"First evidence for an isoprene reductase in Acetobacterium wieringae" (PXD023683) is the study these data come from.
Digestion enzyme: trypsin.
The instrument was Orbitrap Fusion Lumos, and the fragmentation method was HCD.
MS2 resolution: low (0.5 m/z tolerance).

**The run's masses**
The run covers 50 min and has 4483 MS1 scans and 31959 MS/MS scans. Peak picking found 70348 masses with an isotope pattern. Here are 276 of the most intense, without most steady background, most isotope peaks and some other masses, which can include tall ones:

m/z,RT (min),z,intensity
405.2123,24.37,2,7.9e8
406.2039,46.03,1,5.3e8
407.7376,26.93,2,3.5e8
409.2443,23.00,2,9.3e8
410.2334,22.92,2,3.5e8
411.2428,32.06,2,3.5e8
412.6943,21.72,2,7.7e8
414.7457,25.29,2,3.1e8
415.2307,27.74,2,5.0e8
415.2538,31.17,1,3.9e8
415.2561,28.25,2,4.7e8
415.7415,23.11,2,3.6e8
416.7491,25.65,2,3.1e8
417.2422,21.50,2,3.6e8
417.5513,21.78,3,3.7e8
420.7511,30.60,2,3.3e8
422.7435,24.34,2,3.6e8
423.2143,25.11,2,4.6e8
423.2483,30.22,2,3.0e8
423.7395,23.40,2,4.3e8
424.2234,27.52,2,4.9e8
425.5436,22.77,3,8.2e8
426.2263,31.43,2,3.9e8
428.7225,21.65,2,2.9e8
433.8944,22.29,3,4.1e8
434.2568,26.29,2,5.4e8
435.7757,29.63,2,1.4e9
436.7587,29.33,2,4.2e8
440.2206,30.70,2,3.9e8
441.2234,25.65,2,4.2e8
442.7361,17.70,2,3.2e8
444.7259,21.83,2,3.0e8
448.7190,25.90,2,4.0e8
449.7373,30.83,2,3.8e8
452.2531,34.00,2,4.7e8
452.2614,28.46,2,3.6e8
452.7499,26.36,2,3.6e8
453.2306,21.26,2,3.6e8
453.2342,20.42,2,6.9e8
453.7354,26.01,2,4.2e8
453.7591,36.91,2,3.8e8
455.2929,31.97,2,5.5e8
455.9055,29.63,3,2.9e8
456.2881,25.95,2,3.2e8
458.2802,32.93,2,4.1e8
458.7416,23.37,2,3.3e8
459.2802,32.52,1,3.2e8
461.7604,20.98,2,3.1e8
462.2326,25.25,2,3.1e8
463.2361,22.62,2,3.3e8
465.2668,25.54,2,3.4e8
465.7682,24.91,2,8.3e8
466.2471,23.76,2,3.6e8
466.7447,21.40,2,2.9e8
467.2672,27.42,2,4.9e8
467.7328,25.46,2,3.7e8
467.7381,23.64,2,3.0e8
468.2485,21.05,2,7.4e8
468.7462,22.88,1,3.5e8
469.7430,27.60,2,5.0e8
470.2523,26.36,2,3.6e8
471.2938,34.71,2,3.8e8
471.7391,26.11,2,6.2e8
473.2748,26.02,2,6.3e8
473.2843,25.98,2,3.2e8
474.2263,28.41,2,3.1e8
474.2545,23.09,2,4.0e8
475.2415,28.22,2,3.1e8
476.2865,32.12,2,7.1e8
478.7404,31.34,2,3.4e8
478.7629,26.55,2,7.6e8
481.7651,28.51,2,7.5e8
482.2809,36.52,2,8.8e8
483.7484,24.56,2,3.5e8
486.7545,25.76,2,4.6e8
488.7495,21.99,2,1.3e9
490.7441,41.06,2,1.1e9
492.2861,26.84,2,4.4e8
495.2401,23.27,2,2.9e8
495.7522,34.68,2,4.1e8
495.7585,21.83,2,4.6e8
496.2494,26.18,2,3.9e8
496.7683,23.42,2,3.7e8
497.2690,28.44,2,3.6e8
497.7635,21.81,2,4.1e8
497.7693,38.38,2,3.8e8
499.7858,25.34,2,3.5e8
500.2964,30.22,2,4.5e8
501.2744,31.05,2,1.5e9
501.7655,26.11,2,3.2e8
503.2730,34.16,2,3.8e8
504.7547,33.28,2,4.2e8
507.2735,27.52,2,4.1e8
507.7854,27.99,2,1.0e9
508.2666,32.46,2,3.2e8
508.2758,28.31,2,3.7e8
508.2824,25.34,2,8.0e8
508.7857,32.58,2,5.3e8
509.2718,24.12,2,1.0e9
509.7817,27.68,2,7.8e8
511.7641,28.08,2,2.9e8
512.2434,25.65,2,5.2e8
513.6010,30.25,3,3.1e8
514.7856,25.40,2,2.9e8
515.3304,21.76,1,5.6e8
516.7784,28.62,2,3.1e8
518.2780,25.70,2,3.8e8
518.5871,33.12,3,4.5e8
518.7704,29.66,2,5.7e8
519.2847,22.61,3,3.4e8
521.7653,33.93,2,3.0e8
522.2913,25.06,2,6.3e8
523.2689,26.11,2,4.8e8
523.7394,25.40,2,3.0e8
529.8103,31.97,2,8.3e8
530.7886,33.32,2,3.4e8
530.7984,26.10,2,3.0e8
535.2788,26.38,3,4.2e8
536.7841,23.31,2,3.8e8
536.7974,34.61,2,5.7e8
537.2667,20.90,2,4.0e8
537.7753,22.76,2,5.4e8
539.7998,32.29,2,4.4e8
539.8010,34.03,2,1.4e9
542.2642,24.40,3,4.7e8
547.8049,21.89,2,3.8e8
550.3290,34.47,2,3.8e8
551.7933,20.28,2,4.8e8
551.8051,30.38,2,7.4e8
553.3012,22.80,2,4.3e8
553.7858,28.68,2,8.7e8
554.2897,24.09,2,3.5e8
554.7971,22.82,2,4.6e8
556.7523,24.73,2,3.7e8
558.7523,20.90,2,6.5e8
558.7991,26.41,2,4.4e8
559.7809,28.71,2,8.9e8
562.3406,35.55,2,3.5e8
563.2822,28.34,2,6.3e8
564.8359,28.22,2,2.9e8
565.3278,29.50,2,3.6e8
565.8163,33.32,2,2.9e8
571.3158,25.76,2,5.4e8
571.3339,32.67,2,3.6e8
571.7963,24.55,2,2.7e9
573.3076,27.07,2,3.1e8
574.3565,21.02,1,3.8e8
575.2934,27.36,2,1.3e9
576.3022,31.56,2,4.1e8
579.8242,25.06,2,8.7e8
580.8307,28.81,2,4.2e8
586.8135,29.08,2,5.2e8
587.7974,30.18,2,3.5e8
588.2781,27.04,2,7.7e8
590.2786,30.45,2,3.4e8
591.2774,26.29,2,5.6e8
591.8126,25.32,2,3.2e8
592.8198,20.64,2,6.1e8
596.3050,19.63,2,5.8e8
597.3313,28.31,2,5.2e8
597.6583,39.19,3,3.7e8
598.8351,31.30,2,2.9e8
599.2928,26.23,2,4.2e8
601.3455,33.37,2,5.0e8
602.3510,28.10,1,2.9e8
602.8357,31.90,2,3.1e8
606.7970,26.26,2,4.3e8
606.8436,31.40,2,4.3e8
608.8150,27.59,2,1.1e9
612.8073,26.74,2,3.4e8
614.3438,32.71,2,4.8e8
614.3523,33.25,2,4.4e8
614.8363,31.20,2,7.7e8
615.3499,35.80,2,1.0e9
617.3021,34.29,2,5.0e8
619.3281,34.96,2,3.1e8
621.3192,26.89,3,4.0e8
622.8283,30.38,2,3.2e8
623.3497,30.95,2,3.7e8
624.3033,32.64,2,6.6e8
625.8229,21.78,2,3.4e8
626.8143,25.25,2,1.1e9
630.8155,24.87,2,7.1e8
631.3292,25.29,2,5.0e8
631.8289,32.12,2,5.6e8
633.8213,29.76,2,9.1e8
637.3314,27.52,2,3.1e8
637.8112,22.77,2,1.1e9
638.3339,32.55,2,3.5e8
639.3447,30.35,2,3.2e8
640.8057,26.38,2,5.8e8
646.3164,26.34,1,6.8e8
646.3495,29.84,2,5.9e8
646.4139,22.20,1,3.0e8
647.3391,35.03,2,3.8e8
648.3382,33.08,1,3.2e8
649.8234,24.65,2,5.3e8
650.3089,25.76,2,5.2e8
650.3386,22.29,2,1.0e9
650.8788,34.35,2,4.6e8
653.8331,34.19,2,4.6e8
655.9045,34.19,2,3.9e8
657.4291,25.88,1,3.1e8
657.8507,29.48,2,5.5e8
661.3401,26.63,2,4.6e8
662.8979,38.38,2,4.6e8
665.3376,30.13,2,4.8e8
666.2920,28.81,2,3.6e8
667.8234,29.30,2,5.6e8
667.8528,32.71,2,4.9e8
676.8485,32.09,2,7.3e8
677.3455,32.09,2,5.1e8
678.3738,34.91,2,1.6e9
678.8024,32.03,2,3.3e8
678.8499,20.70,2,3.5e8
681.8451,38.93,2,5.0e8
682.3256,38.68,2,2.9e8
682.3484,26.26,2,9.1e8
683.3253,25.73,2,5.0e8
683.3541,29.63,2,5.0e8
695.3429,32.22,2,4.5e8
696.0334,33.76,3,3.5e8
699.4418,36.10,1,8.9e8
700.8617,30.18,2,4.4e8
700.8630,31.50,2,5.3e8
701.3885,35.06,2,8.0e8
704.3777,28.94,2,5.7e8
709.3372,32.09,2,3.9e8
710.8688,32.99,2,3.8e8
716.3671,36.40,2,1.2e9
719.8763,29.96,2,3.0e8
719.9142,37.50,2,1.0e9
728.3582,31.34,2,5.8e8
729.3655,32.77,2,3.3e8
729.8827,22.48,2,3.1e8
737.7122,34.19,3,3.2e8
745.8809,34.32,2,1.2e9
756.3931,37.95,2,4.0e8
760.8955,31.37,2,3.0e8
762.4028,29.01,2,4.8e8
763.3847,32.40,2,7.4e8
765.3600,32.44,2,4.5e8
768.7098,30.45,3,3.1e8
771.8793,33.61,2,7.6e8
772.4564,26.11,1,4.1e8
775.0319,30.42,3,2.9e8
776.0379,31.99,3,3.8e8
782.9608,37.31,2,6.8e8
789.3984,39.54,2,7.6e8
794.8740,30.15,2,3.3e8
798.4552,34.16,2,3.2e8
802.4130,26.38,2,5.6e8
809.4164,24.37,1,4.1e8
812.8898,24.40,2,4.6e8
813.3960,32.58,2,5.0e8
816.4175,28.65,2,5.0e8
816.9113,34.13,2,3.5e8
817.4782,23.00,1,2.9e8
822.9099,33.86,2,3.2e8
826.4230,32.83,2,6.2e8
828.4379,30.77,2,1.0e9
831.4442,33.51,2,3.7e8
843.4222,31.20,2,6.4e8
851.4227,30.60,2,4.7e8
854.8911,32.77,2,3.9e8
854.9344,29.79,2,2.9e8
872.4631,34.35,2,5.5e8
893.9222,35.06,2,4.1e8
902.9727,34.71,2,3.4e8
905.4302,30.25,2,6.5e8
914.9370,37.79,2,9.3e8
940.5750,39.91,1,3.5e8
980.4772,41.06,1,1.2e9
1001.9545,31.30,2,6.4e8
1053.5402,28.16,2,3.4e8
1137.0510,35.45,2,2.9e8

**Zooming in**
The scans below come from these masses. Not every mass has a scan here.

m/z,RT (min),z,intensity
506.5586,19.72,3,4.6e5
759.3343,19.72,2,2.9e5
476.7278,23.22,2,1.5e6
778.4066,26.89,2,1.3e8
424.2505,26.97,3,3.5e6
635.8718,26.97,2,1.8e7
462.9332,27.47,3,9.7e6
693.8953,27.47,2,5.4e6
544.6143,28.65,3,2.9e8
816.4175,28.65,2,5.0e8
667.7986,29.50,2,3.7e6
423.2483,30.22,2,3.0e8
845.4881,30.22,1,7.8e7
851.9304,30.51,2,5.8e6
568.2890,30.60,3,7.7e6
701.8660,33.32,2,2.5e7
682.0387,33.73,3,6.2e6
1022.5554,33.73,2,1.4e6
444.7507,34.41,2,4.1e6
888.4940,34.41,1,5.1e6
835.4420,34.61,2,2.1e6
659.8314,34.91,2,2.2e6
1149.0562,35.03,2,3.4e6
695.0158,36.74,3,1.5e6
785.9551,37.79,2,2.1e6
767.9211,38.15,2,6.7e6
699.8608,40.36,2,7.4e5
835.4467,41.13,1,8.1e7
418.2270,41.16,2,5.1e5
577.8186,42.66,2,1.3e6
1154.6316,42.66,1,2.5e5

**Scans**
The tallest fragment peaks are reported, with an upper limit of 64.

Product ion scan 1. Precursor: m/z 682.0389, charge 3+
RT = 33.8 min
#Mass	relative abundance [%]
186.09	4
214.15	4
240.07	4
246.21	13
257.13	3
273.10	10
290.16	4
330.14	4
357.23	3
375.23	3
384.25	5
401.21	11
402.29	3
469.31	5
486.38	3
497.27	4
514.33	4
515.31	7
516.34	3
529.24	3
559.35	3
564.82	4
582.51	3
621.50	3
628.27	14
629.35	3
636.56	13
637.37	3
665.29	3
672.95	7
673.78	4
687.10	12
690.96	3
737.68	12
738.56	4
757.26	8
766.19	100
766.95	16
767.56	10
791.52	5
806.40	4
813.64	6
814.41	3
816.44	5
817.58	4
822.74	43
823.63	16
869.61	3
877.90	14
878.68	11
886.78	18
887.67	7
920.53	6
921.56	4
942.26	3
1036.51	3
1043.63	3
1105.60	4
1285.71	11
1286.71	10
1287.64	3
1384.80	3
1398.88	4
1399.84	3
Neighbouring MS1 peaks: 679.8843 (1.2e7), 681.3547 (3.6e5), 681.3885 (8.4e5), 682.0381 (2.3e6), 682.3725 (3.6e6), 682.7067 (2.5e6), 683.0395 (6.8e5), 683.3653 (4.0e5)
Plausible peptides:
1. SGQQLGTTGSGLRLEALEVK - near certain, 99%
Assigned peaks: [(246.21, "y2"), (273.10, "b3"), (357.23, "y3-H2O"), (375.23, "y3"), (384.25, "b4-NH3"), (401.21, "b4"), (402.29, "b4 isotope"), (497.27, "b5-NH3"), (514.33, "b5"), (559.35, "y5"), (628.27, "y18-H2O+++ or y12-NH3++"), (636.56, "y12++"), (687.10, "y13++"), (737.68, "y14++"), (757.26, "y15-H2O++ or y15-NH3++"), (766.19, "y15++"), (822.74, "y16++"), (877.90, "y17-H2O++ or y17-NH3++"), (886.78, "y17++")]

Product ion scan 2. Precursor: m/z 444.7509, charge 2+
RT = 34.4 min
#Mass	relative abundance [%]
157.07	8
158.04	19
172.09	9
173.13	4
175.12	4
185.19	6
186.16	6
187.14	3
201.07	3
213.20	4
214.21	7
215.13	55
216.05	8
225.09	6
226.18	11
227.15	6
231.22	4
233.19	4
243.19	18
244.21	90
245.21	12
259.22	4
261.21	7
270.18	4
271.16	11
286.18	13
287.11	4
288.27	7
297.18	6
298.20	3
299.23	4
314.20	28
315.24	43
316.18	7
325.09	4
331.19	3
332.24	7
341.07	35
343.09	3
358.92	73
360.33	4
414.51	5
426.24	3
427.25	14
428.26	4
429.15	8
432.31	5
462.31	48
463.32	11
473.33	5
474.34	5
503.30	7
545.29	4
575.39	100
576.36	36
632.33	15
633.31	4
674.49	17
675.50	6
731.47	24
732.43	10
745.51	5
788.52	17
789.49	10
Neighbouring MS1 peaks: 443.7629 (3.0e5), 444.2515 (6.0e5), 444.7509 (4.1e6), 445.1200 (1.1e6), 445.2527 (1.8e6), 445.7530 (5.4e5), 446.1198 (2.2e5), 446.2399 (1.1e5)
Plausible peptides:
1. (carb)-GGGVIFAPK - very likely, 90%
Assigned peaks: [(158.04, "b2"), (215.13, "b3"), (226.18, "y2-H2O"), (244.21, "y2"), (286.18, "a4"), (314.20, "b4"), (315.24, "y3"), (427.25, "b5"), (428.26, "b5 isotope"), (462.31, "y4"), (463.32, "y4 isotope"), (575.39, "y5"), (576.36, "y5 isotope"), (674.49, "y6"), (675.50, "y6 isotope"), (731.47, "y7"), (732.43, "y7 isotope"), (788.52, "y8"), (789.49, "y8 isotope")]

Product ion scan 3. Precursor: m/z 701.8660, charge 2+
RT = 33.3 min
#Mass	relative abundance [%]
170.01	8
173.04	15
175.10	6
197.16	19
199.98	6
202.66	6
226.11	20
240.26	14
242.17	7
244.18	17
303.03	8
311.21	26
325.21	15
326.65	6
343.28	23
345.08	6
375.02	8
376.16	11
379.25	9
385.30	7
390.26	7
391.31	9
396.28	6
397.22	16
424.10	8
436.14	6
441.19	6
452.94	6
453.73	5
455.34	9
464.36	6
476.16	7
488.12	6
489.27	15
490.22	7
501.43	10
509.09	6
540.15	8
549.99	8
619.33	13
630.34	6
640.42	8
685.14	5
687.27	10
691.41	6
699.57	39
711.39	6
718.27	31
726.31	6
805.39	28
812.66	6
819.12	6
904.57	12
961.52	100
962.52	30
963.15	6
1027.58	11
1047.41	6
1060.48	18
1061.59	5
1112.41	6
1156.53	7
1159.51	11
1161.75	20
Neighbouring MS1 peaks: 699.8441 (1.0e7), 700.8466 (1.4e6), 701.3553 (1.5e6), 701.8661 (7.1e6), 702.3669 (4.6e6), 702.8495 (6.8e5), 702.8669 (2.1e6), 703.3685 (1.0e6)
Plausible peptides:
1. GAITVGVSDMEVPK - near certain, 99%
Assigned peaks: [(226.11, "y2-H2O"), (242.17, "b3"), (244.18, "y2"), (325.21, "b4-H2O or y3-H2O"), (343.28, "y3 or b4"), (452.94, "y8++"), (455.34, "y4-NH3"), (718.27, "y6"), (805.39, "y7"), (904.57, "y8"), (961.52, "y9"), (962.52, "y9 isotope"), (1060.48, "y10 or b11"), (1159.51, "b12"), (1161.75, "y11")]

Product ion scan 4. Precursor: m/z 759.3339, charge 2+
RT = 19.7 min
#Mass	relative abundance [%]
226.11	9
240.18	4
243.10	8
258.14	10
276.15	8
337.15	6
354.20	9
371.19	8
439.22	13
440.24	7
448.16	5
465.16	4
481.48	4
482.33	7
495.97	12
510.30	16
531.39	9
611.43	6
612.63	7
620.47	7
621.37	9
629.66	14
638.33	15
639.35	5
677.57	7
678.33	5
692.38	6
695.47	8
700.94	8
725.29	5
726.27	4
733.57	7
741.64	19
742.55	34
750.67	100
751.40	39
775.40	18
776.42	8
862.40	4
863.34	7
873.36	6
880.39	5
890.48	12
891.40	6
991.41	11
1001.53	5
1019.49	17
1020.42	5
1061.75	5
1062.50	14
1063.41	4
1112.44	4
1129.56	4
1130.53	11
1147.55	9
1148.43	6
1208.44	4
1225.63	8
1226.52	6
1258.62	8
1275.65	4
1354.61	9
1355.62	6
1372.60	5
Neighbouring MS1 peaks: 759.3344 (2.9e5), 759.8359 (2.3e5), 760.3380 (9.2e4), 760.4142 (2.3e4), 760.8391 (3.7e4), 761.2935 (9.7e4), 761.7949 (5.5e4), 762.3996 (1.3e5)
Plausible peptides:
1. QNQQEDHQAYEK - near certain, 99%
Assigned peaks: [(226.11, "b2-NH3"), (243.10, "b2"), (258.14, "y2-H2O"), (276.15, "y2"), (354.20, "b3-NH3"), (371.19, "b3"), (439.22, "y3"), (482.33, "b4-NH3"), (510.30, "y4"), (621.37, "y5-NH3"), (638.33, "y5"), (639.35, "y5 isotope"), (695.47, "y11++"), (725.29, "b6-H2O"), (750.67, "p-H2O++"), (775.40, "y6"), (776.42, "y6 isotope"), (862.40, "b7-H2O"), (863.34, "b7-NH3"), (873.36, "y7-NH3"), (880.39, "b7"), (890.48, "y7"), (891.40, "y7 isotope"), (991.41, "b8-NH3"), (1001.53, "y8-H2O"), (1019.49, "y8"), (1020.42, "y8 isotope"), (1062.50, "b9-NH3"), (1063.41, "b9-NH3 isotope"), (1129.56, "y9-H2O"), (1130.53, "y9-NH3"), (1147.55, "y9"), (1148.43, "y9 isotope"), (1258.62, "y10-NH3"), (1275.65, "y10"), (1354.61, "b11-NH3"), (1355.62, "b11-NH3 isotope"), (1372.60, "y11-NH3")]

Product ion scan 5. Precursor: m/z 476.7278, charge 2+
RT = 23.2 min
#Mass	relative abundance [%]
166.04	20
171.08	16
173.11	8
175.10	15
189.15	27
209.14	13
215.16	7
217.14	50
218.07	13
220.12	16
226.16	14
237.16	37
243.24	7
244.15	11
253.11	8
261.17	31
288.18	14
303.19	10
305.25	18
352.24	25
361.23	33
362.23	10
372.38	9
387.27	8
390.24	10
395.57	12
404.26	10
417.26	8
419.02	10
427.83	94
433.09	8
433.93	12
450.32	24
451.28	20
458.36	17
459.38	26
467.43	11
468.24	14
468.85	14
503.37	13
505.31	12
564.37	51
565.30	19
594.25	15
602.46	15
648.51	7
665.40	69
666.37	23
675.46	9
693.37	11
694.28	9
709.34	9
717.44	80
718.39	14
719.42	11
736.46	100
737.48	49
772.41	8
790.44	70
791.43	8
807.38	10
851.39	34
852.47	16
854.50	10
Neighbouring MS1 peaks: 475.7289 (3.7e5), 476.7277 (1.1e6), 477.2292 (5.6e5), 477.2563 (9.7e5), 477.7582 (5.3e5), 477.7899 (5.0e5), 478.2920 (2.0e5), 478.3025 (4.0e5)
Plausible peptides:
1. TDATNFQR - near certain, 99%
Assigned peaks: [(175.10, "y1"), (189.15, "a2"), (217.14, "b2"), (288.18, "b3"), (303.19, "y2"), (450.32, "y3"), (503.37, "b5"), (564.37, "y4"), (565.30, "y4 isotope"), (648.51, "y5-NH3"), (665.40, "y5"), (666.37, "y5 isotope"), (736.46, "y6"), (737.48, "y6 isotope"), (851.39, "y7"), (852.47, "y7 isotope")]

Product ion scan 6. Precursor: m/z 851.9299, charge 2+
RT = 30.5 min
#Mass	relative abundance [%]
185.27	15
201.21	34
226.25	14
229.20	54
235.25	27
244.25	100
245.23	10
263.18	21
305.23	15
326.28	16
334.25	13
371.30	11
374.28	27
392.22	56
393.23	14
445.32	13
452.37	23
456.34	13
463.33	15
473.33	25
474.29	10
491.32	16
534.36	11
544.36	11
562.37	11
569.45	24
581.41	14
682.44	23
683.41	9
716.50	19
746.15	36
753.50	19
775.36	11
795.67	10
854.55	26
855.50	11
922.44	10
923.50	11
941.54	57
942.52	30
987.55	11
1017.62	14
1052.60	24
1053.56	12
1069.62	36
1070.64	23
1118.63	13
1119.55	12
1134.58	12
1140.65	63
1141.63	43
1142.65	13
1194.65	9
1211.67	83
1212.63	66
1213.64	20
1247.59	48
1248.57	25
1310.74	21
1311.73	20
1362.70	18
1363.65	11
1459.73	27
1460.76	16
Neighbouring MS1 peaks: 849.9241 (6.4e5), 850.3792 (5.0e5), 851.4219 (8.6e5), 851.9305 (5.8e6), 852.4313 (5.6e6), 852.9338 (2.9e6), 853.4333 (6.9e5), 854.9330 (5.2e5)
Plausible peptides:
1. IVKDETGEDFPLDPK - near certain, 99%
Assigned peaks: [(185.27, "a2"), (226.25, "y2-H2O"), (244.25, "y2"), (456.34, "b4"), (569.45, "y5"), (716.50, "y6"), (746.15, "y13++"), (795.67, "y14++"), (854.55, "b8-H2O"), (987.55, "b9"), (1017.62, "y9"), (1118.63, "y10"), (1119.55, "y10 isotope"), (1134.58, "b10"), (1247.59, "y11"), (1248.57, "y11 isotope"), (1362.70, "y12"), (1363.65, "y12 isotope"), (1459.73, "b13"), (1460.76, "b13 isotope")]

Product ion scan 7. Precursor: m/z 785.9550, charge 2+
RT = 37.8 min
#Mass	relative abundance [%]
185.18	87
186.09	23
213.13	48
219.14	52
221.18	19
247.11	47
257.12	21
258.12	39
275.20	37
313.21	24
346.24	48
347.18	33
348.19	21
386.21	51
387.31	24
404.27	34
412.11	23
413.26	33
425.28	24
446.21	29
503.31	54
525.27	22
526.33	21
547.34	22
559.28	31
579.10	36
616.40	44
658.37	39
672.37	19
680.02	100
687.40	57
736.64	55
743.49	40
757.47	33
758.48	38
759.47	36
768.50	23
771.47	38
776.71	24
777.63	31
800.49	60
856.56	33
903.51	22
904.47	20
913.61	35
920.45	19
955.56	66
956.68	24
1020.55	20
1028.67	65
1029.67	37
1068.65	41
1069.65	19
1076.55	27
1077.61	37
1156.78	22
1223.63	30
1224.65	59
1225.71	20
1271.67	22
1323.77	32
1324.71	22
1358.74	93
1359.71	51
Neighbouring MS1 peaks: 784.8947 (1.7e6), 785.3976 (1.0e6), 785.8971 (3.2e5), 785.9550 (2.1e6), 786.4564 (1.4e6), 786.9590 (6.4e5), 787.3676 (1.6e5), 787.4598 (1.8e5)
Plausible peptides:
1. VISDKDILALVEQK - near certain, 99%
Assigned peaks: [(185.18, "a2"), (213.13, "b2"), (257.12, "y2-H2O"), (275.20, "y2"), (386.21, "b7++ or y3-H2O"), (404.27, "y3"), (503.31, "y4"), (525.27, "b5-H2O"), (579.10, "y10++"), (616.40, "y5"), (658.37, "b6"), (680.02, "y12++"), (687.40, "y6"), (736.64, "y13++"), (771.47, "b7"), (800.49, "y7"), (913.61, "y8"), (955.56, "b9"), (956.68, "b9 isotope"), (1028.67, "y9"), (1029.67, "y9 isotope"), (1068.65, "b10"), (1069.65, "b10 isotope"), (1156.78, "y10"), (1271.67, "y11"), (1358.74, "y12"), (1359.71, "y12 isotope")]

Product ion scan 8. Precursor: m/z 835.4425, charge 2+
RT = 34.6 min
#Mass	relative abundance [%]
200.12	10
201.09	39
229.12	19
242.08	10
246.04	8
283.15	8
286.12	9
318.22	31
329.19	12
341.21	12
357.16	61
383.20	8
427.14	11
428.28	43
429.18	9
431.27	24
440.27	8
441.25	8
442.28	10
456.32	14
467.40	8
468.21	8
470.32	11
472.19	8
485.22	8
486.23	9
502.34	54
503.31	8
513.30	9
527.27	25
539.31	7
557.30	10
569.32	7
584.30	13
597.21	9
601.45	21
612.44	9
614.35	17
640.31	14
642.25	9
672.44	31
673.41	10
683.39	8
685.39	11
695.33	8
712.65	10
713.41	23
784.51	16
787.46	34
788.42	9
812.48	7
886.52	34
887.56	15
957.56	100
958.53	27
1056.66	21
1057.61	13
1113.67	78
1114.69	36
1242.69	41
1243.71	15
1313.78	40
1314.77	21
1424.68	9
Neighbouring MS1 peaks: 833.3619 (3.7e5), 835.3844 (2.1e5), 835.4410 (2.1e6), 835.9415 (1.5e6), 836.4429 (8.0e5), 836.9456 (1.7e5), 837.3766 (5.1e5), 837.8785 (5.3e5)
Plausible peptides:
1. DLQAEGVAVDAVAIGNK - near certain, 99%
Assigned peaks: [(201.09, "a2"), (229.12, "b2"), (318.22, "y3"), (329.19, "a3"), (357.16, "b3"), (428.28, "b4"), (429.18, "b4 isotope"), (431.27, "y4"), (470.32, "y10-H2O++"), (485.22, "y5-NH3"), (502.34, "y5"), (503.31, "y5 isotope"), (539.31, "b5-H2O"), (557.30, "b5"), (584.30, "y6-NH3"), (597.21, "b6-NH3"), (601.45, "y6"), (614.35, "b6"), (672.44, "y7"), (673.41, "y7 isotope"), (685.39, "a7"), (695.33, "b7-H2O"), (713.41, "b7"), (784.51, "b8"), (787.46, "y8"), (788.42, "y8 isotope"), (886.52, "y9"), (887.56, "y9 isotope"), (957.56, "y10"), (958.53, "y10 isotope"), (1056.66, "y11"), (1057.61, "y11 isotope"), (1113.67, "y12"), (1114.69, "y12 isotope"), (1242.69, "y13"), (1243.71, "y13 isotope"), (1313.78, "y14"), (1314.77, "y14 isotope")]

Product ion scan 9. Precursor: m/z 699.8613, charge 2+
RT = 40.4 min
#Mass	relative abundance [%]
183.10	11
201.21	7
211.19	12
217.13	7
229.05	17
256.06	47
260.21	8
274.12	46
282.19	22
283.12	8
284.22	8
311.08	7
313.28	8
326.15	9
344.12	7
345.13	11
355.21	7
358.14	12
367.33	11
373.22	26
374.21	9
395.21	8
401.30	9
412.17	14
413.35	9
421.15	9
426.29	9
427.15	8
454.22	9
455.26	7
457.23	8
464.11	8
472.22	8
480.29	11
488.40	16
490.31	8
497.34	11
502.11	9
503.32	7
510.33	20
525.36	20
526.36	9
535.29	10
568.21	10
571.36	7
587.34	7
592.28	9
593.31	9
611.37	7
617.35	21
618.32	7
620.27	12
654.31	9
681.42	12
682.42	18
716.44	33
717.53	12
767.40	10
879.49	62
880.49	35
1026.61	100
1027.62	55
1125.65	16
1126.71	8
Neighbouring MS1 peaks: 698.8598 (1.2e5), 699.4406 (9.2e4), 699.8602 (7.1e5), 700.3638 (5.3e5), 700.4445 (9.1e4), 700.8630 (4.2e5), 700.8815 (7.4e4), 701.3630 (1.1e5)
Plausible peptides:
1. GSEVFYVEDLLK - near certain, 99%
Assigned peaks: [(256.06, "b3-H2O"), (260.21, "y2"), (274.12, "b3"), (345.13, "a4"), (355.21, "b4-H2O"), (373.22, "b4 or y3"), (488.40, "y4"), (617.35, "y5"), (618.32, "y5 isotope"), (716.44, "y6"), (717.53, "y6 isotope"), (879.49, "y7"), (880.49, "y7 isotope"), (1026.61, "y8"), (1027.62, "y8 isotope"), (1125.65, "y9"), (1126.71, "y9 isotope")]

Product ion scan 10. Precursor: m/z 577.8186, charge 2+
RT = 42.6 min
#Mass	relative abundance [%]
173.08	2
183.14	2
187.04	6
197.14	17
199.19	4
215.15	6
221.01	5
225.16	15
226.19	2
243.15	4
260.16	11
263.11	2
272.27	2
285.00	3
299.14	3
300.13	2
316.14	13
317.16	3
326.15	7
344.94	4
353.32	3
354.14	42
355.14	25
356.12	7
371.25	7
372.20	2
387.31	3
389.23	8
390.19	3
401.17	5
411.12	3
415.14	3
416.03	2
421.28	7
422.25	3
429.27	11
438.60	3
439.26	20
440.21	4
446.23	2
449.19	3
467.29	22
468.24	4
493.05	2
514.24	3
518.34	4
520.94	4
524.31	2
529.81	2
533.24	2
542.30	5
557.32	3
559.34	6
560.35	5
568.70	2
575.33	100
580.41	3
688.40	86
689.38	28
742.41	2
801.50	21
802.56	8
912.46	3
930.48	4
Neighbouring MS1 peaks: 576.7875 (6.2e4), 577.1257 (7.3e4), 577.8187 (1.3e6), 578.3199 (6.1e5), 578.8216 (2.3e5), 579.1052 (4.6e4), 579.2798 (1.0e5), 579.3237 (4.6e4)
Plausible peptides:
1. (pyro)-QLEILGEELK - near certain, 99%
Assigned peaks: [(197.14, "a2"), (225.16, "b2"), (243.15, "y2-NH3"), (260.16, "y2"), (326.15, "a3"), (354.14, "b3"), (371.25, "y3-H2O"), (389.23, "y3"), (390.19, "y3 isotope"), (439.26, "a4"), (449.19, "b4-H2O"), (467.29, "b4"), (468.24, "b4 isotope"), (518.34, "y4"), (557.32, "y5-H2O"), (575.33, "y5"), (580.41, "b5"), (688.40, "y6"), (689.38, "y6 isotope"), (801.50, "y7"), (802.56, "y7 isotope"), (912.46, "y8-H2O"), (930.48, "y8")]

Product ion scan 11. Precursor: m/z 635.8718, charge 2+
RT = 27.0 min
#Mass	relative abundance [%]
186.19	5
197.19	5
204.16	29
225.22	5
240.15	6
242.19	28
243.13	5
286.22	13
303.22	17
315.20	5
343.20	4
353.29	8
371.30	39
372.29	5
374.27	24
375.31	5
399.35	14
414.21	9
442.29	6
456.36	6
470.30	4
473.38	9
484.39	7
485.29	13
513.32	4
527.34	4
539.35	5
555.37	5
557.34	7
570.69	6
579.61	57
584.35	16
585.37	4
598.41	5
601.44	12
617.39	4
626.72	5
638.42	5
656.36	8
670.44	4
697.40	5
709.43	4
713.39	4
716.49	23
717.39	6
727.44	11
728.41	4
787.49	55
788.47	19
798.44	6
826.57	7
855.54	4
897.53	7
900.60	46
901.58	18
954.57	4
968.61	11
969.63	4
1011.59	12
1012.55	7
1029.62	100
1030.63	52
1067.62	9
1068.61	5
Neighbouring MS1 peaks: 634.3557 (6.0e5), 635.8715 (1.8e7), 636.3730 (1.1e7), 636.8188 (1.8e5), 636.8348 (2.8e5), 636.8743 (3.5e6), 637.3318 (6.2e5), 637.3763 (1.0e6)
Plausible peptides:
1. LKEIADQVAVGK - near certain, 99%
Assigned peaks: [(186.19, "y2-H2O"), (204.16, "y2"), (225.22, "b2-NH3"), (242.19, "b2"), (286.22, "y3-NH3"), (303.22, "y3"), (343.20, "a3"), (353.29, "b3-H2O"), (371.30, "b3"), (372.29, "b3 isotope"), (374.27, "y4"), (375.31, "y4 isotope"), (473.38, "y5"), (484.39, "b4"), (527.34, "a5"), (555.37, "b5"), (579.61, "y11++"), (584.35, "y6-NH3"), (585.37, "y6-NH3 isotope"), (601.44, "y6"), (670.44, "b6"), (716.49, "y7"), (717.39, "y7 isotope"), (787.49, "y8"), (788.47, "y8 isotope"), (798.44, "b7"), (897.53, "b8"), (900.60, "y9"), (901.58, "y9 isotope"), (968.61, "b9"), (969.63, "b9 isotope"), (1011.59, "y10-H2O"), (1029.62, "y10"), (1030.63, "y10 isotope"), (1067.62, "b10"), (1068.61, "b10 isotope")]

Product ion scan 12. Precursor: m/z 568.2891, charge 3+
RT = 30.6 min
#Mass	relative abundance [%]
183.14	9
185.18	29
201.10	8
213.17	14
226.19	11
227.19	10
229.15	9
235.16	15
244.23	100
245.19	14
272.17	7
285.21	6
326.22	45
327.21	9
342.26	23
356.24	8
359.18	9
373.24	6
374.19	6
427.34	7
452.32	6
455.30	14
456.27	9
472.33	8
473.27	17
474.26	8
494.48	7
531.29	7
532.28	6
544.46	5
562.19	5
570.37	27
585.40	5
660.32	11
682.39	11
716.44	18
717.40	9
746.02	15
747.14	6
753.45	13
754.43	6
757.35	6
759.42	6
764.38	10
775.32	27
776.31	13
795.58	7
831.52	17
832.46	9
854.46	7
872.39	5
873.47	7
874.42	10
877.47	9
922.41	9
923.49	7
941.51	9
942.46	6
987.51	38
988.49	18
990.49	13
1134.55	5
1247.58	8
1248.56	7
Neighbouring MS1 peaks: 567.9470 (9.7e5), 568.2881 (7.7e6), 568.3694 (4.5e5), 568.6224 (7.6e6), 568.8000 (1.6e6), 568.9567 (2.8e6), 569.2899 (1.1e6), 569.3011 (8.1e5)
Same neutral mass as scan 6, in a different charge state and at about the same time. The peaks in common include scan 6's b9, b10, y2, y6, y11, y13++ and y14++.
Plausible peptides:
1. IVKDETGEDFPLDPK - near certain, 99%
Assigned peaks: [(185.18, "a2"), (213.17, "b2"), (226.19, "y2-H2O"), (244.23, "y2"), (285.21, "y5++"), (342.26, "y3-NH3"), (359.18, "y3"), (455.30, "y4-NH3"), (472.33, "y4"), (494.48, "b9++"), (585.40, "b5"), (716.44, "y6"), (717.40, "y6 isotope"), (746.02, "y13++"), (795.58, "y14++"), (831.52, "y7"), (832.46, "y7 isotope"), (854.46, "b8-H2O"), (872.39, "b8"), (987.51, "b9"), (988.49, "b9 isotope"), (1134.55, "b10"), (1247.58, "y11"), (1248.56, "y11 isotope")]

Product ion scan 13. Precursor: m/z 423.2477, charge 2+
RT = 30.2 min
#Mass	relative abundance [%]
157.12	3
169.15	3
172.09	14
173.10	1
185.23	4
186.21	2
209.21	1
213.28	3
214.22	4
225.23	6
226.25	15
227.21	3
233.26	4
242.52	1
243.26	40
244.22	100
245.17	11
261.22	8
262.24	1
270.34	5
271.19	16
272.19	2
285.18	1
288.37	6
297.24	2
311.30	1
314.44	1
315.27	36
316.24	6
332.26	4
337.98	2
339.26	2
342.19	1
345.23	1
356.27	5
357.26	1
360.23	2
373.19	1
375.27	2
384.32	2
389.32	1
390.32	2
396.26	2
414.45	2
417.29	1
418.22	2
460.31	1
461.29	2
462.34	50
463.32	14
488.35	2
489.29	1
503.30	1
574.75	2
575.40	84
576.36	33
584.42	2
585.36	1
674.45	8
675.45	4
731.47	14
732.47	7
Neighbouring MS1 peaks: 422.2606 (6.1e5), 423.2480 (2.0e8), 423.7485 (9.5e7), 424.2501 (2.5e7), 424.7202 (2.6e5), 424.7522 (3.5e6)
Relative to scan 2, the neutral mass is about 43.01 Da lighter. Shared peaks include that scan's y2, y3, y4, y5, y6 and y7. Shifted by that mass: scan 2's b3 to 172.09, b4 to 271.19.
Plausible peptides:
1. GGGVIFAPK - near certain, 99%
Assigned peaks: [(172.09, "b3"), (226.25, "y2-H2O"), (244.22, "y2"), (271.19, "b4"), (288.37, "y5++"), (297.24, "y3-H2O"), (315.27, "y3"), (356.27, "a5"), (462.34, "y4"), (463.32, "y4 isotope"), (575.40, "y5"), (576.36, "y5 isotope"), (674.45, "y6"), (675.45, "y6 isotope"), (731.47, "y7"), (732.47, "y7 isotope")]

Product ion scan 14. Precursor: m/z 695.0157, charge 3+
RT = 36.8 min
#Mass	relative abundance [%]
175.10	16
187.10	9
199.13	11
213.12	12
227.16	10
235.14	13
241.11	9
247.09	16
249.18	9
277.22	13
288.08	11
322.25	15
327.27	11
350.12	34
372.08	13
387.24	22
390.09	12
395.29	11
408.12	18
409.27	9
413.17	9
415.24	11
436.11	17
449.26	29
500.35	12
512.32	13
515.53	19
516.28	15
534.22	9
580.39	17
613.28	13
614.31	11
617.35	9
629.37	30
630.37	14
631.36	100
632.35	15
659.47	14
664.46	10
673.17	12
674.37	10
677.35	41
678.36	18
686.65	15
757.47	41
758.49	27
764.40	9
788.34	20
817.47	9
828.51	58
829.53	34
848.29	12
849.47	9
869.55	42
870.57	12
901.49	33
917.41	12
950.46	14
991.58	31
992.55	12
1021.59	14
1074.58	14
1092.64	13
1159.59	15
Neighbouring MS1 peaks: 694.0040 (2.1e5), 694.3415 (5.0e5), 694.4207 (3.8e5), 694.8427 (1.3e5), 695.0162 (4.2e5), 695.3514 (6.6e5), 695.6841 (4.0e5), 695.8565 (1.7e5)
Plausible peptides:
1. YITQEEADAAYAQELVIR - near certain, 99%
Assigned peaks: [(175.10, "y1"), (249.18, "a2"), (277.22, "b2"), (288.08, "y2"), (350.12, "a3"), (387.24, "y3"), (500.35, "y4"), (629.37, "y5"), (630.37, "y5 isotope"), (757.47, "y6"), (764.40, "b6"), (828.51, "y7"), (829.53, "y7 isotope"), (950.46, "b8"), (991.58, "y8"), (992.55, "y8 isotope")]

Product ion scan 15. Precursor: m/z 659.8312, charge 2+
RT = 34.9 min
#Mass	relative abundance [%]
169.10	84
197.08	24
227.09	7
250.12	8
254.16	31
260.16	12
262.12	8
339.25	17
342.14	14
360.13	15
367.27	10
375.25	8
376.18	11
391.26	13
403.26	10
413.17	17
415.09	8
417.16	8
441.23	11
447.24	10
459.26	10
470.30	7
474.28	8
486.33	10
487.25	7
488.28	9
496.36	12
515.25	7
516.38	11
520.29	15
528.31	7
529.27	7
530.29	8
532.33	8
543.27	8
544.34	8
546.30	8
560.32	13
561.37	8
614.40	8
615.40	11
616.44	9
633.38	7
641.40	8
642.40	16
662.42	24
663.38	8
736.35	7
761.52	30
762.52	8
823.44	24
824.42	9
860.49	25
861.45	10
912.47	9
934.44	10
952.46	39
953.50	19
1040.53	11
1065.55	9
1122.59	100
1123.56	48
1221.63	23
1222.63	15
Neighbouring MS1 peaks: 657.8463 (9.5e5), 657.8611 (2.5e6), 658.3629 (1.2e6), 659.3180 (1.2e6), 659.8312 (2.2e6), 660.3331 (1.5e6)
Plausible peptides:
1. PVGIESTDEMLK - near certain, 99%
Assigned peaks: [(169.10, "a2"), (197.08, "b2"), (254.16, "b3"), (260.16, "y2"), (339.25, "a4"), (367.27, "b4"), (391.26, "y3"), (496.36, "b5"), (520.29, "y4"), (736.35, "y6"), (823.44, "y7"), (824.42, "y7 isotope"), (934.44, "y8-H2O"), (952.46, "y8"), (953.50, "y8 isotope"), (1065.55, "y9"), (1122.59, "y10"), (1123.56, "y10 isotope"), (1221.63, "y11"), (1222.63, "y11 isotope")]

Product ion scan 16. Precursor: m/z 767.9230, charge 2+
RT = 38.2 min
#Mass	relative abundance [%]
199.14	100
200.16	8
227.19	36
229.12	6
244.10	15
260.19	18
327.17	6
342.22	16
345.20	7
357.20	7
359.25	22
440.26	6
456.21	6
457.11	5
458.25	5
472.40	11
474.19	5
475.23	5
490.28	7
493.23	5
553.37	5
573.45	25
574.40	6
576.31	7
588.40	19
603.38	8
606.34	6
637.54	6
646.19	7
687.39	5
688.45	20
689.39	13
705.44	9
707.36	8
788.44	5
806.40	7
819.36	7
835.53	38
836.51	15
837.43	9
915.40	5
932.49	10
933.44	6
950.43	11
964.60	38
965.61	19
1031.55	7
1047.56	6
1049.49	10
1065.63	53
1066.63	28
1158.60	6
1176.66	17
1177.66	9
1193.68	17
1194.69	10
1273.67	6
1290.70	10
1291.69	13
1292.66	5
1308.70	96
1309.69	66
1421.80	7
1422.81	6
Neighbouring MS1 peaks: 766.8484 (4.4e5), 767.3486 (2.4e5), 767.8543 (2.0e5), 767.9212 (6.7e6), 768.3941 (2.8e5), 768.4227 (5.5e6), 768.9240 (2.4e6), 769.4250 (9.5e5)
Plausible peptides:
1. IIDQTEFDTLVLK - near certain, 99%
Assigned peaks: [(199.14, "a2"), (227.19, "b2"), (260.19, "y2"), (342.22, "b3"), (359.25, "y3"), (472.40, "y4"), (553.37, "b5-H2O"), (573.45, "y5"), (574.40, "y5 isotope"), (588.40, "y10-H2O++"), (688.45, "y6"), (819.36, "a7"), (835.53, "y7"), (836.51, "y7 isotope"), (964.60, "y8"), (965.61, "y8 isotope"), (1047.56, "y9-H2O"), (1065.63, "y9"), (1066.63, "y9 isotope"), (1158.60, "b10-H2O"), (1176.66, "b10"), (1177.66, "b10 isotope"), (1193.68, "y10"), (1194.69, "y10 isotope"), (1290.70, "y11-H2O"), (1291.69, "y11-NH3"), (1292.66, "y11-NH3 isotope"), (1308.70, "y11"), (1309.69, "y11 isotope"), (1421.80, "y12"), (1422.81, "y12 isotope")]

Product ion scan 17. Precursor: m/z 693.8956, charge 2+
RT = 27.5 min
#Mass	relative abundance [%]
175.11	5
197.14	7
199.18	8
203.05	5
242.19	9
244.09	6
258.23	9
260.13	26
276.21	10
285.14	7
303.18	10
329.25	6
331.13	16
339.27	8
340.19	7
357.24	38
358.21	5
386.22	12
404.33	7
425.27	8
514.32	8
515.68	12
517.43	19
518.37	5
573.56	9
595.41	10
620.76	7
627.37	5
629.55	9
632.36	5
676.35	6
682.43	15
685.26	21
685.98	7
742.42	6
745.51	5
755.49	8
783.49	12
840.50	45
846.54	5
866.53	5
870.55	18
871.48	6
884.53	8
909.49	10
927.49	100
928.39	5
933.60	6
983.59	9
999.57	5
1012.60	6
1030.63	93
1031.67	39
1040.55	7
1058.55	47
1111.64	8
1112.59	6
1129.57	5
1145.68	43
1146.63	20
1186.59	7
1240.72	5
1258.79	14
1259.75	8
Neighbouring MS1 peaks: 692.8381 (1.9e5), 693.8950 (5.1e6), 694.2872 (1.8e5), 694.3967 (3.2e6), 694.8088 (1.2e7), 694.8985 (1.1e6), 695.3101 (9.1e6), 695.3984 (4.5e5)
Plausible peptides:
1. KIDPSTLDLKEK - near certain, 99%
Assigned peaks: [(242.19, "b2"), (258.23, "y2-H2O"), (276.21, "y2"), (329.25, "a3"), (339.27, "b3-H2O"), (357.24, "b3"), (358.21, "b3 isotope"), (386.22, "y3-H2O"), (404.33, "y3"), (517.43, "y4"), (518.37, "y4 isotope"), (573.56, "y10++"), (632.36, "y5"), (685.26, "p-H2O++"), (745.51, "y6"), (755.49, "b7"), (846.54, "y7"), (870.55, "b8"), (871.48, "b8 isotope"), (933.60, "y8"), (983.59, "b9"), (1012.60, "y9-H2O"), (1030.63, "y9"), (1031.67, "y9 isotope"), (1111.64, "b10"), (1112.59, "b10 isotope"), (1145.68, "y10"), (1146.63, "y10 isotope"), (1258.79, "y11"), (1259.75, "y11 isotope")]

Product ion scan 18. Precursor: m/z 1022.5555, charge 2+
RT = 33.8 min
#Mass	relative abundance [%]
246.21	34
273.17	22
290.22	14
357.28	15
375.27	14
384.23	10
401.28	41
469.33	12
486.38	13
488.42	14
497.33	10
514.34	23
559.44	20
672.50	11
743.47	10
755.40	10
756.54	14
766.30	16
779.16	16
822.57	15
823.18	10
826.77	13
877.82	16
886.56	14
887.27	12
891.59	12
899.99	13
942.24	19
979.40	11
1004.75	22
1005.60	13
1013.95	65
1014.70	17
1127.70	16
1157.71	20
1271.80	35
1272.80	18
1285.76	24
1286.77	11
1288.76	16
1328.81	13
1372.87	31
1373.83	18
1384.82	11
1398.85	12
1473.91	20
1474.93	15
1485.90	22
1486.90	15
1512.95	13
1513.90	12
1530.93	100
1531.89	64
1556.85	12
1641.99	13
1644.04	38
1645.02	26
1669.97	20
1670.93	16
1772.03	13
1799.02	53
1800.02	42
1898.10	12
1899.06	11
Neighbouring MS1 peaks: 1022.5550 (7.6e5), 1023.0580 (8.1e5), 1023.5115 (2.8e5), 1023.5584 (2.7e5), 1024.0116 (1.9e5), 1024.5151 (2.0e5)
Same neutral mass as scan 1, at another charge and at about the same time. Recurring here: that scan's b4, b5, y2, y3, y5, y15++, y16++ and y17++.
Plausible peptides:
1. SGQQLGTTGSGLRLEALEVK - near certain, 99%
Assigned peaks: [(246.21, "y2"), (273.17, "b3"), (357.28, "y3-H2O"), (375.27, "y3"), (384.23, "b4-NH3"), (401.28, "b4"), (486.38, "a5"), (488.42, "y4"), (497.33, "b5-NH3"), (514.34, "b5"), (559.44, "y5"), (672.50, "b7"), (743.47, "b15++"), (755.40, "b8-H2O"), (756.54, "b8-NH3"), (766.30, "y15++"), (779.16, "b16++"), (822.57, "y16++"), (886.56, "y17++"), (979.40, "y19++"), (1013.95, "p-H2O++"), (1127.70, "y10"), (1271.80, "y12"), (1272.80, "y12 isotope"), (1328.81, "a14"), (1372.87, "y13"), (1373.83, "y13 isotope"), (1473.91, "y14"), (1474.93, "y14 isotope"), (1485.90, "b15"), (1486.90, "b15 isotope"), (1512.95, "y15-H2O"), (1530.93, "y15"), (1531.89, "y15 isotope"), (1556.85, "b16"), (1641.99, "a17"), (1644.04, "y16"), (1645.02, "y16 isotope"), (1669.97, "b17"), (1670.93, "b17 isotope"), (1772.03, "y17"), (1799.02, "b18"), (1800.02, "b18 isotope"), (1898.10, "b19"), (1899.06, "b19 isotope")]

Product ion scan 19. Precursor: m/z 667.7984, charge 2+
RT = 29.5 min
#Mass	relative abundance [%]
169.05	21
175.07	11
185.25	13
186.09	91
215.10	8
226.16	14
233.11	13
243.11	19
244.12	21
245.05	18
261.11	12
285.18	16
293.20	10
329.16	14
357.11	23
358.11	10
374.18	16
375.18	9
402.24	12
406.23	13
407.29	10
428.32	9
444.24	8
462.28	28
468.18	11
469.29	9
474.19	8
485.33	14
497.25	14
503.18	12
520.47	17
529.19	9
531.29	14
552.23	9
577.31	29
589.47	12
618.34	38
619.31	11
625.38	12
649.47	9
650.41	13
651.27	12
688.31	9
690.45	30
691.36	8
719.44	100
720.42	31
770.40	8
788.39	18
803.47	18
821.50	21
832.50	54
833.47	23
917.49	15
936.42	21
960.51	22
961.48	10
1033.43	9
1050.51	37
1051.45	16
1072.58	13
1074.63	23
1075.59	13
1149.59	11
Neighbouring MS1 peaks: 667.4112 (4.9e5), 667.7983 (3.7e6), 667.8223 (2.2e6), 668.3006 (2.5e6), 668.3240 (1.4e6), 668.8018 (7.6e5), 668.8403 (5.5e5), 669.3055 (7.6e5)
Plausible peptides:
1. ANVNDMLDKAED - near certain, 99%
Assigned peaks: [(169.05, "b2-NH3"), (186.09, "b2"), (285.18, "b3"), (444.24, "y4-H2O"), (462.28, "y4"), (497.25, "b5-NH3"), (577.31, "y5"), (690.45, "y6"), (691.36, "y6 isotope"), (803.47, "y7-H2O"), (821.50, "y7"), (936.42, "y8"), (1033.43, "y9-NH3"), (1050.51, "y9"), (1051.45, "y9 isotope"), (1072.58, "b10"), (1149.59, "y10")]

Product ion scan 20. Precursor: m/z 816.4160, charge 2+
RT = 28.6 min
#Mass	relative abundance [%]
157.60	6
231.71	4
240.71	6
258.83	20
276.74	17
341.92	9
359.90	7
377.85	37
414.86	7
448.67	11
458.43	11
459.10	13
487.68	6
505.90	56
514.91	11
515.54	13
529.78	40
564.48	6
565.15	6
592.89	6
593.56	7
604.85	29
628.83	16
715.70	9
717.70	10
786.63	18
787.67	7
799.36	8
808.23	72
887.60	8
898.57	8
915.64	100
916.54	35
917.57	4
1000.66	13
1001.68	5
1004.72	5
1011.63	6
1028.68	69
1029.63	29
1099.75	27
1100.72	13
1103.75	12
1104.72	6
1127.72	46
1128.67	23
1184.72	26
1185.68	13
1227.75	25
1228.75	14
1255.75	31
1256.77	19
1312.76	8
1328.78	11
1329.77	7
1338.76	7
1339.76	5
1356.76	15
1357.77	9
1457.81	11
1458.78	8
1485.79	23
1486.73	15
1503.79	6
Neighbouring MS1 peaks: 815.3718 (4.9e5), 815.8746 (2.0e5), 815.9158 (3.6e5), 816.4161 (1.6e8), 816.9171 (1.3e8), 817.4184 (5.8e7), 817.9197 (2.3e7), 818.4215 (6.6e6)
Plausible peptides:
1. RQEDVSAEIVGATEK - near certain, 99%
Assigned peaks: [(414.86, "y8-H2O++"), (458.43, "b8++"), (505.90, "b9-H2O++"), (514.91, "b9++"), (564.48, "b10++"), (592.89, "b11++"), (717.70, "y7"), (786.63, "b7"), (787.67, "b7 isotope"), (887.60, "a8"), (898.57, "b8-NH3"), (915.64, "b8"), (916.54, "b8 isotope"), (1000.66, "a9"), (1004.72, "y10"), (1011.63, "b9-NH3"), (1028.68, "b9"), (1029.63, "b9 isotope"), (1103.75, "y11"), (1104.72, "y11 isotope"), (1127.72, "b10"), (1128.67, "b10 isotope"), (1184.72, "b11"), (1185.68, "b11 isotope"), (1227.75, "a12"), (1255.75, "b12"), (1256.77, "b12 isotope"), (1328.78, "a13"), (1338.76, "b13-H2O"), (1356.76, "b13"), (1357.77, "b13 isotope"), (1457.81, "y14-H2O or a14"), (1485.79, "b14"), (1486.73, "b14 isotope")]

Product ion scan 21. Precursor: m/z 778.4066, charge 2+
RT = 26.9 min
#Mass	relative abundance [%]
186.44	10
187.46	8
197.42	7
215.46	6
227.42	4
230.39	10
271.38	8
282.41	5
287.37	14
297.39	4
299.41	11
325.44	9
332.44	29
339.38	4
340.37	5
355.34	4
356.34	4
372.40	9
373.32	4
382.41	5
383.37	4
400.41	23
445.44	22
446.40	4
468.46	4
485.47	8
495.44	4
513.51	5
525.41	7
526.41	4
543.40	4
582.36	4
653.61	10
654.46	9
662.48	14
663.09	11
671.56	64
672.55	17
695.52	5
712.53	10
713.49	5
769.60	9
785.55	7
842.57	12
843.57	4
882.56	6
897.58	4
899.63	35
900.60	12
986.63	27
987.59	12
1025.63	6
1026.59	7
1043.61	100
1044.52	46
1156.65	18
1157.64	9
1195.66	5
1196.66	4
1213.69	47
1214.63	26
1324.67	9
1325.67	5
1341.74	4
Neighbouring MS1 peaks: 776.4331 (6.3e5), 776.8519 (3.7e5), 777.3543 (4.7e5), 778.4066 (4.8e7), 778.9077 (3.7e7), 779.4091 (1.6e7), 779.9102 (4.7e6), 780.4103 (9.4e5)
Plausible peptides:
1. ITQGLGSGGNPEIGQK - near certain, 99%
Assigned peaks: [(325.44, "b3-H2O"), (332.44, "y3"), (372.40, "a4"), (382.41, "b4-H2O"), (400.41, "b4"), (445.44, "y4"), (446.40, "y4 isotope"), (485.47, "a5"), (495.44, "b5-H2O"), (513.51, "b5"), (662.48, "y14-H2O++"), (671.56, "y6"), (672.55, "y6 isotope"), (769.60, "p-H2O++"), (785.55, "y7"), (842.57, "y8"), (843.57, "y8 isotope"), (882.56, "y9-NH3"), (899.63, "y9"), (900.60, "y9 isotope"), (986.63, "y10"), (987.59, "y10 isotope"), (1025.63, "y11-H2O"), (1026.59, "y11-NH3"), (1043.61, "y11"), (1044.52, "y11 isotope"), (1156.65, "y12"), (1157.64, "y12 isotope"), (1195.66, "y13-H2O"), (1213.69, "y13"), (1214.63, "y13 isotope"), (1341.74, "y14")]

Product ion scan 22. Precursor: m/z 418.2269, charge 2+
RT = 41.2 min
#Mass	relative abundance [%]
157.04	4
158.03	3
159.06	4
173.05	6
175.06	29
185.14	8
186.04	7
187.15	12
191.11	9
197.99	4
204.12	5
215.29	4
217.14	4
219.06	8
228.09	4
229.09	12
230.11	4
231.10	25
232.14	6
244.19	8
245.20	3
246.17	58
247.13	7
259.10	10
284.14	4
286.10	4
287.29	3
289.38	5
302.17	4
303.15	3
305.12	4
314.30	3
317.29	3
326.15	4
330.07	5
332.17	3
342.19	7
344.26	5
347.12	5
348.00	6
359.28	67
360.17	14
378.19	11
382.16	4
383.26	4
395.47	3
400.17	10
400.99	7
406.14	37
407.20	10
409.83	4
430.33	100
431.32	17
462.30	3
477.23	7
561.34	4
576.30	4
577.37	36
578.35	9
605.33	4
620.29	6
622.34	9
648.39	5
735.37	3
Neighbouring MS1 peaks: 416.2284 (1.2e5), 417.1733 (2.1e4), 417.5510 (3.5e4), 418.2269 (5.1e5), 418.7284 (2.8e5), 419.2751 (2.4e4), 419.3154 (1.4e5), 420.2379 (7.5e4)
Plausible peptides:
1. (pyro)-QFFALAR - near certain, 99%
Assigned peaks: [(175.06, "y1"), (229.09, "y2-NH3"), (231.10, "a2"), (246.17, "y2"), (259.10, "b2"), (342.19, "y3-NH3"), (359.28, "y3"), (360.17, "y3 isotope"), (378.19, "a3"), (406.14, "b3"), (407.20, "b3 isotope"), (430.33, "y4"), (431.32, "y4 isotope"), (477.23, "b4"), (577.37, "y5"), (578.35, "y5 isotope")]

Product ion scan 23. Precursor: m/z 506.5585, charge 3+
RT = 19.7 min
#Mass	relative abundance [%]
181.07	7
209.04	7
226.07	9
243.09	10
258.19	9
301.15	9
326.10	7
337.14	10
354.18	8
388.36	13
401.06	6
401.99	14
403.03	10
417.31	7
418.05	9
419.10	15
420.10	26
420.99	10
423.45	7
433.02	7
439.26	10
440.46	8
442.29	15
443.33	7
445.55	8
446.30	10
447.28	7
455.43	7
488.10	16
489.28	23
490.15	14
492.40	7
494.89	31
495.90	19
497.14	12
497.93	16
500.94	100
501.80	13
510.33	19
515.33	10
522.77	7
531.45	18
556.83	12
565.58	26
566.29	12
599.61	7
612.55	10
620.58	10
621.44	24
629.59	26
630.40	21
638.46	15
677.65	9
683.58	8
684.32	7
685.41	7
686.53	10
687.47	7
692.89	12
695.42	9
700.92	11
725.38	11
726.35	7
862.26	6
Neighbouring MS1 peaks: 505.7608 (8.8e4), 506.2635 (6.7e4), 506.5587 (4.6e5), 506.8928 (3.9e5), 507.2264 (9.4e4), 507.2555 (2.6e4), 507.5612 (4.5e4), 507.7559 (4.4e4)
Same neutral mass as scan 4, at another charge and at about the same time. Shared peaks include scan 4's b2, y3 and y11++.
Plausible peptides:
1. QNQQEDHQAYEK - near certain, 99%
Assigned peaks: [(226.07, "b2-NH3"), (243.09, "b2"), (258.19, "y2-H2O"), (354.18, "b3-NH3"), (388.36, "y6++"), (439.26, "y3"), (500.94, "p-H2O+++"), (510.33, "y4 or y8++"), (638.46, "y5 or y10++"), (686.53, "b11++ or y11-H2O++"), (695.42, "y11++"), (862.26, "b7-H2O")]

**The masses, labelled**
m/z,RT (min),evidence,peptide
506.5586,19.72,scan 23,QNQQEDHQAYEK
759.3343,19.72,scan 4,QNQQEDHQAYEK
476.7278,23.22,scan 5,TDATNFQR
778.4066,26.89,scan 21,ITQGLGSGGNPEIGQK
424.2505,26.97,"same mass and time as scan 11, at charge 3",LKEIADQVAVGK
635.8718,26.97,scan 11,LKEIADQVAVGK
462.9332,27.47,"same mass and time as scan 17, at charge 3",KIDPSTLDLKEK
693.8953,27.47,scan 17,KIDPSTLDLKEK
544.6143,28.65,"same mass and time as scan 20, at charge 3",RQEDVSAEIVGATEK
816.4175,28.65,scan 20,RQEDVSAEIVGATEK
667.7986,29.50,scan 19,ANVNDMLDKAED
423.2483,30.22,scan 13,GGGVIFAPK
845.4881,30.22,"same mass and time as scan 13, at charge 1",GGGVIFAPK
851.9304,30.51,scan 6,IVKDETGEDFPLDPK
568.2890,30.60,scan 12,IVKDETGEDFPLDPK
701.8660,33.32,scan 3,GAITVGVSDMEVPK
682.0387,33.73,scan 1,SGQQLGTTGSGLRLEALEVK
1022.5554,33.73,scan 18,SGQQLGTTGSGLRLEALEVK
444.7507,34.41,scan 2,(carb)-GGGVIFAPK
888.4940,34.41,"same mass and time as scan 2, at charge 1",(carb)-GGGVIFAPK
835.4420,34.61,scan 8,DLQAEGVAVDAVAIGNK
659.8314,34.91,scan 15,PVGIESTDEMLK
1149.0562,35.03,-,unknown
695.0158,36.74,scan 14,YITQEEADAAYAQELVIR
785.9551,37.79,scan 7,VISDKDILALVEQK
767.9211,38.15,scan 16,IIDQTEFDTLVLK
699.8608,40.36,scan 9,GSEVFYVEDLLK
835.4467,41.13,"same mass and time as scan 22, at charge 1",(pyro)-QFFALAR
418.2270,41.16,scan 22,(pyro)-QFFALAR
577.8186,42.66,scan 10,(pyro)-QLEILGEELK
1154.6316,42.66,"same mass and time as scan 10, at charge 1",(pyro)-QLEILGEELK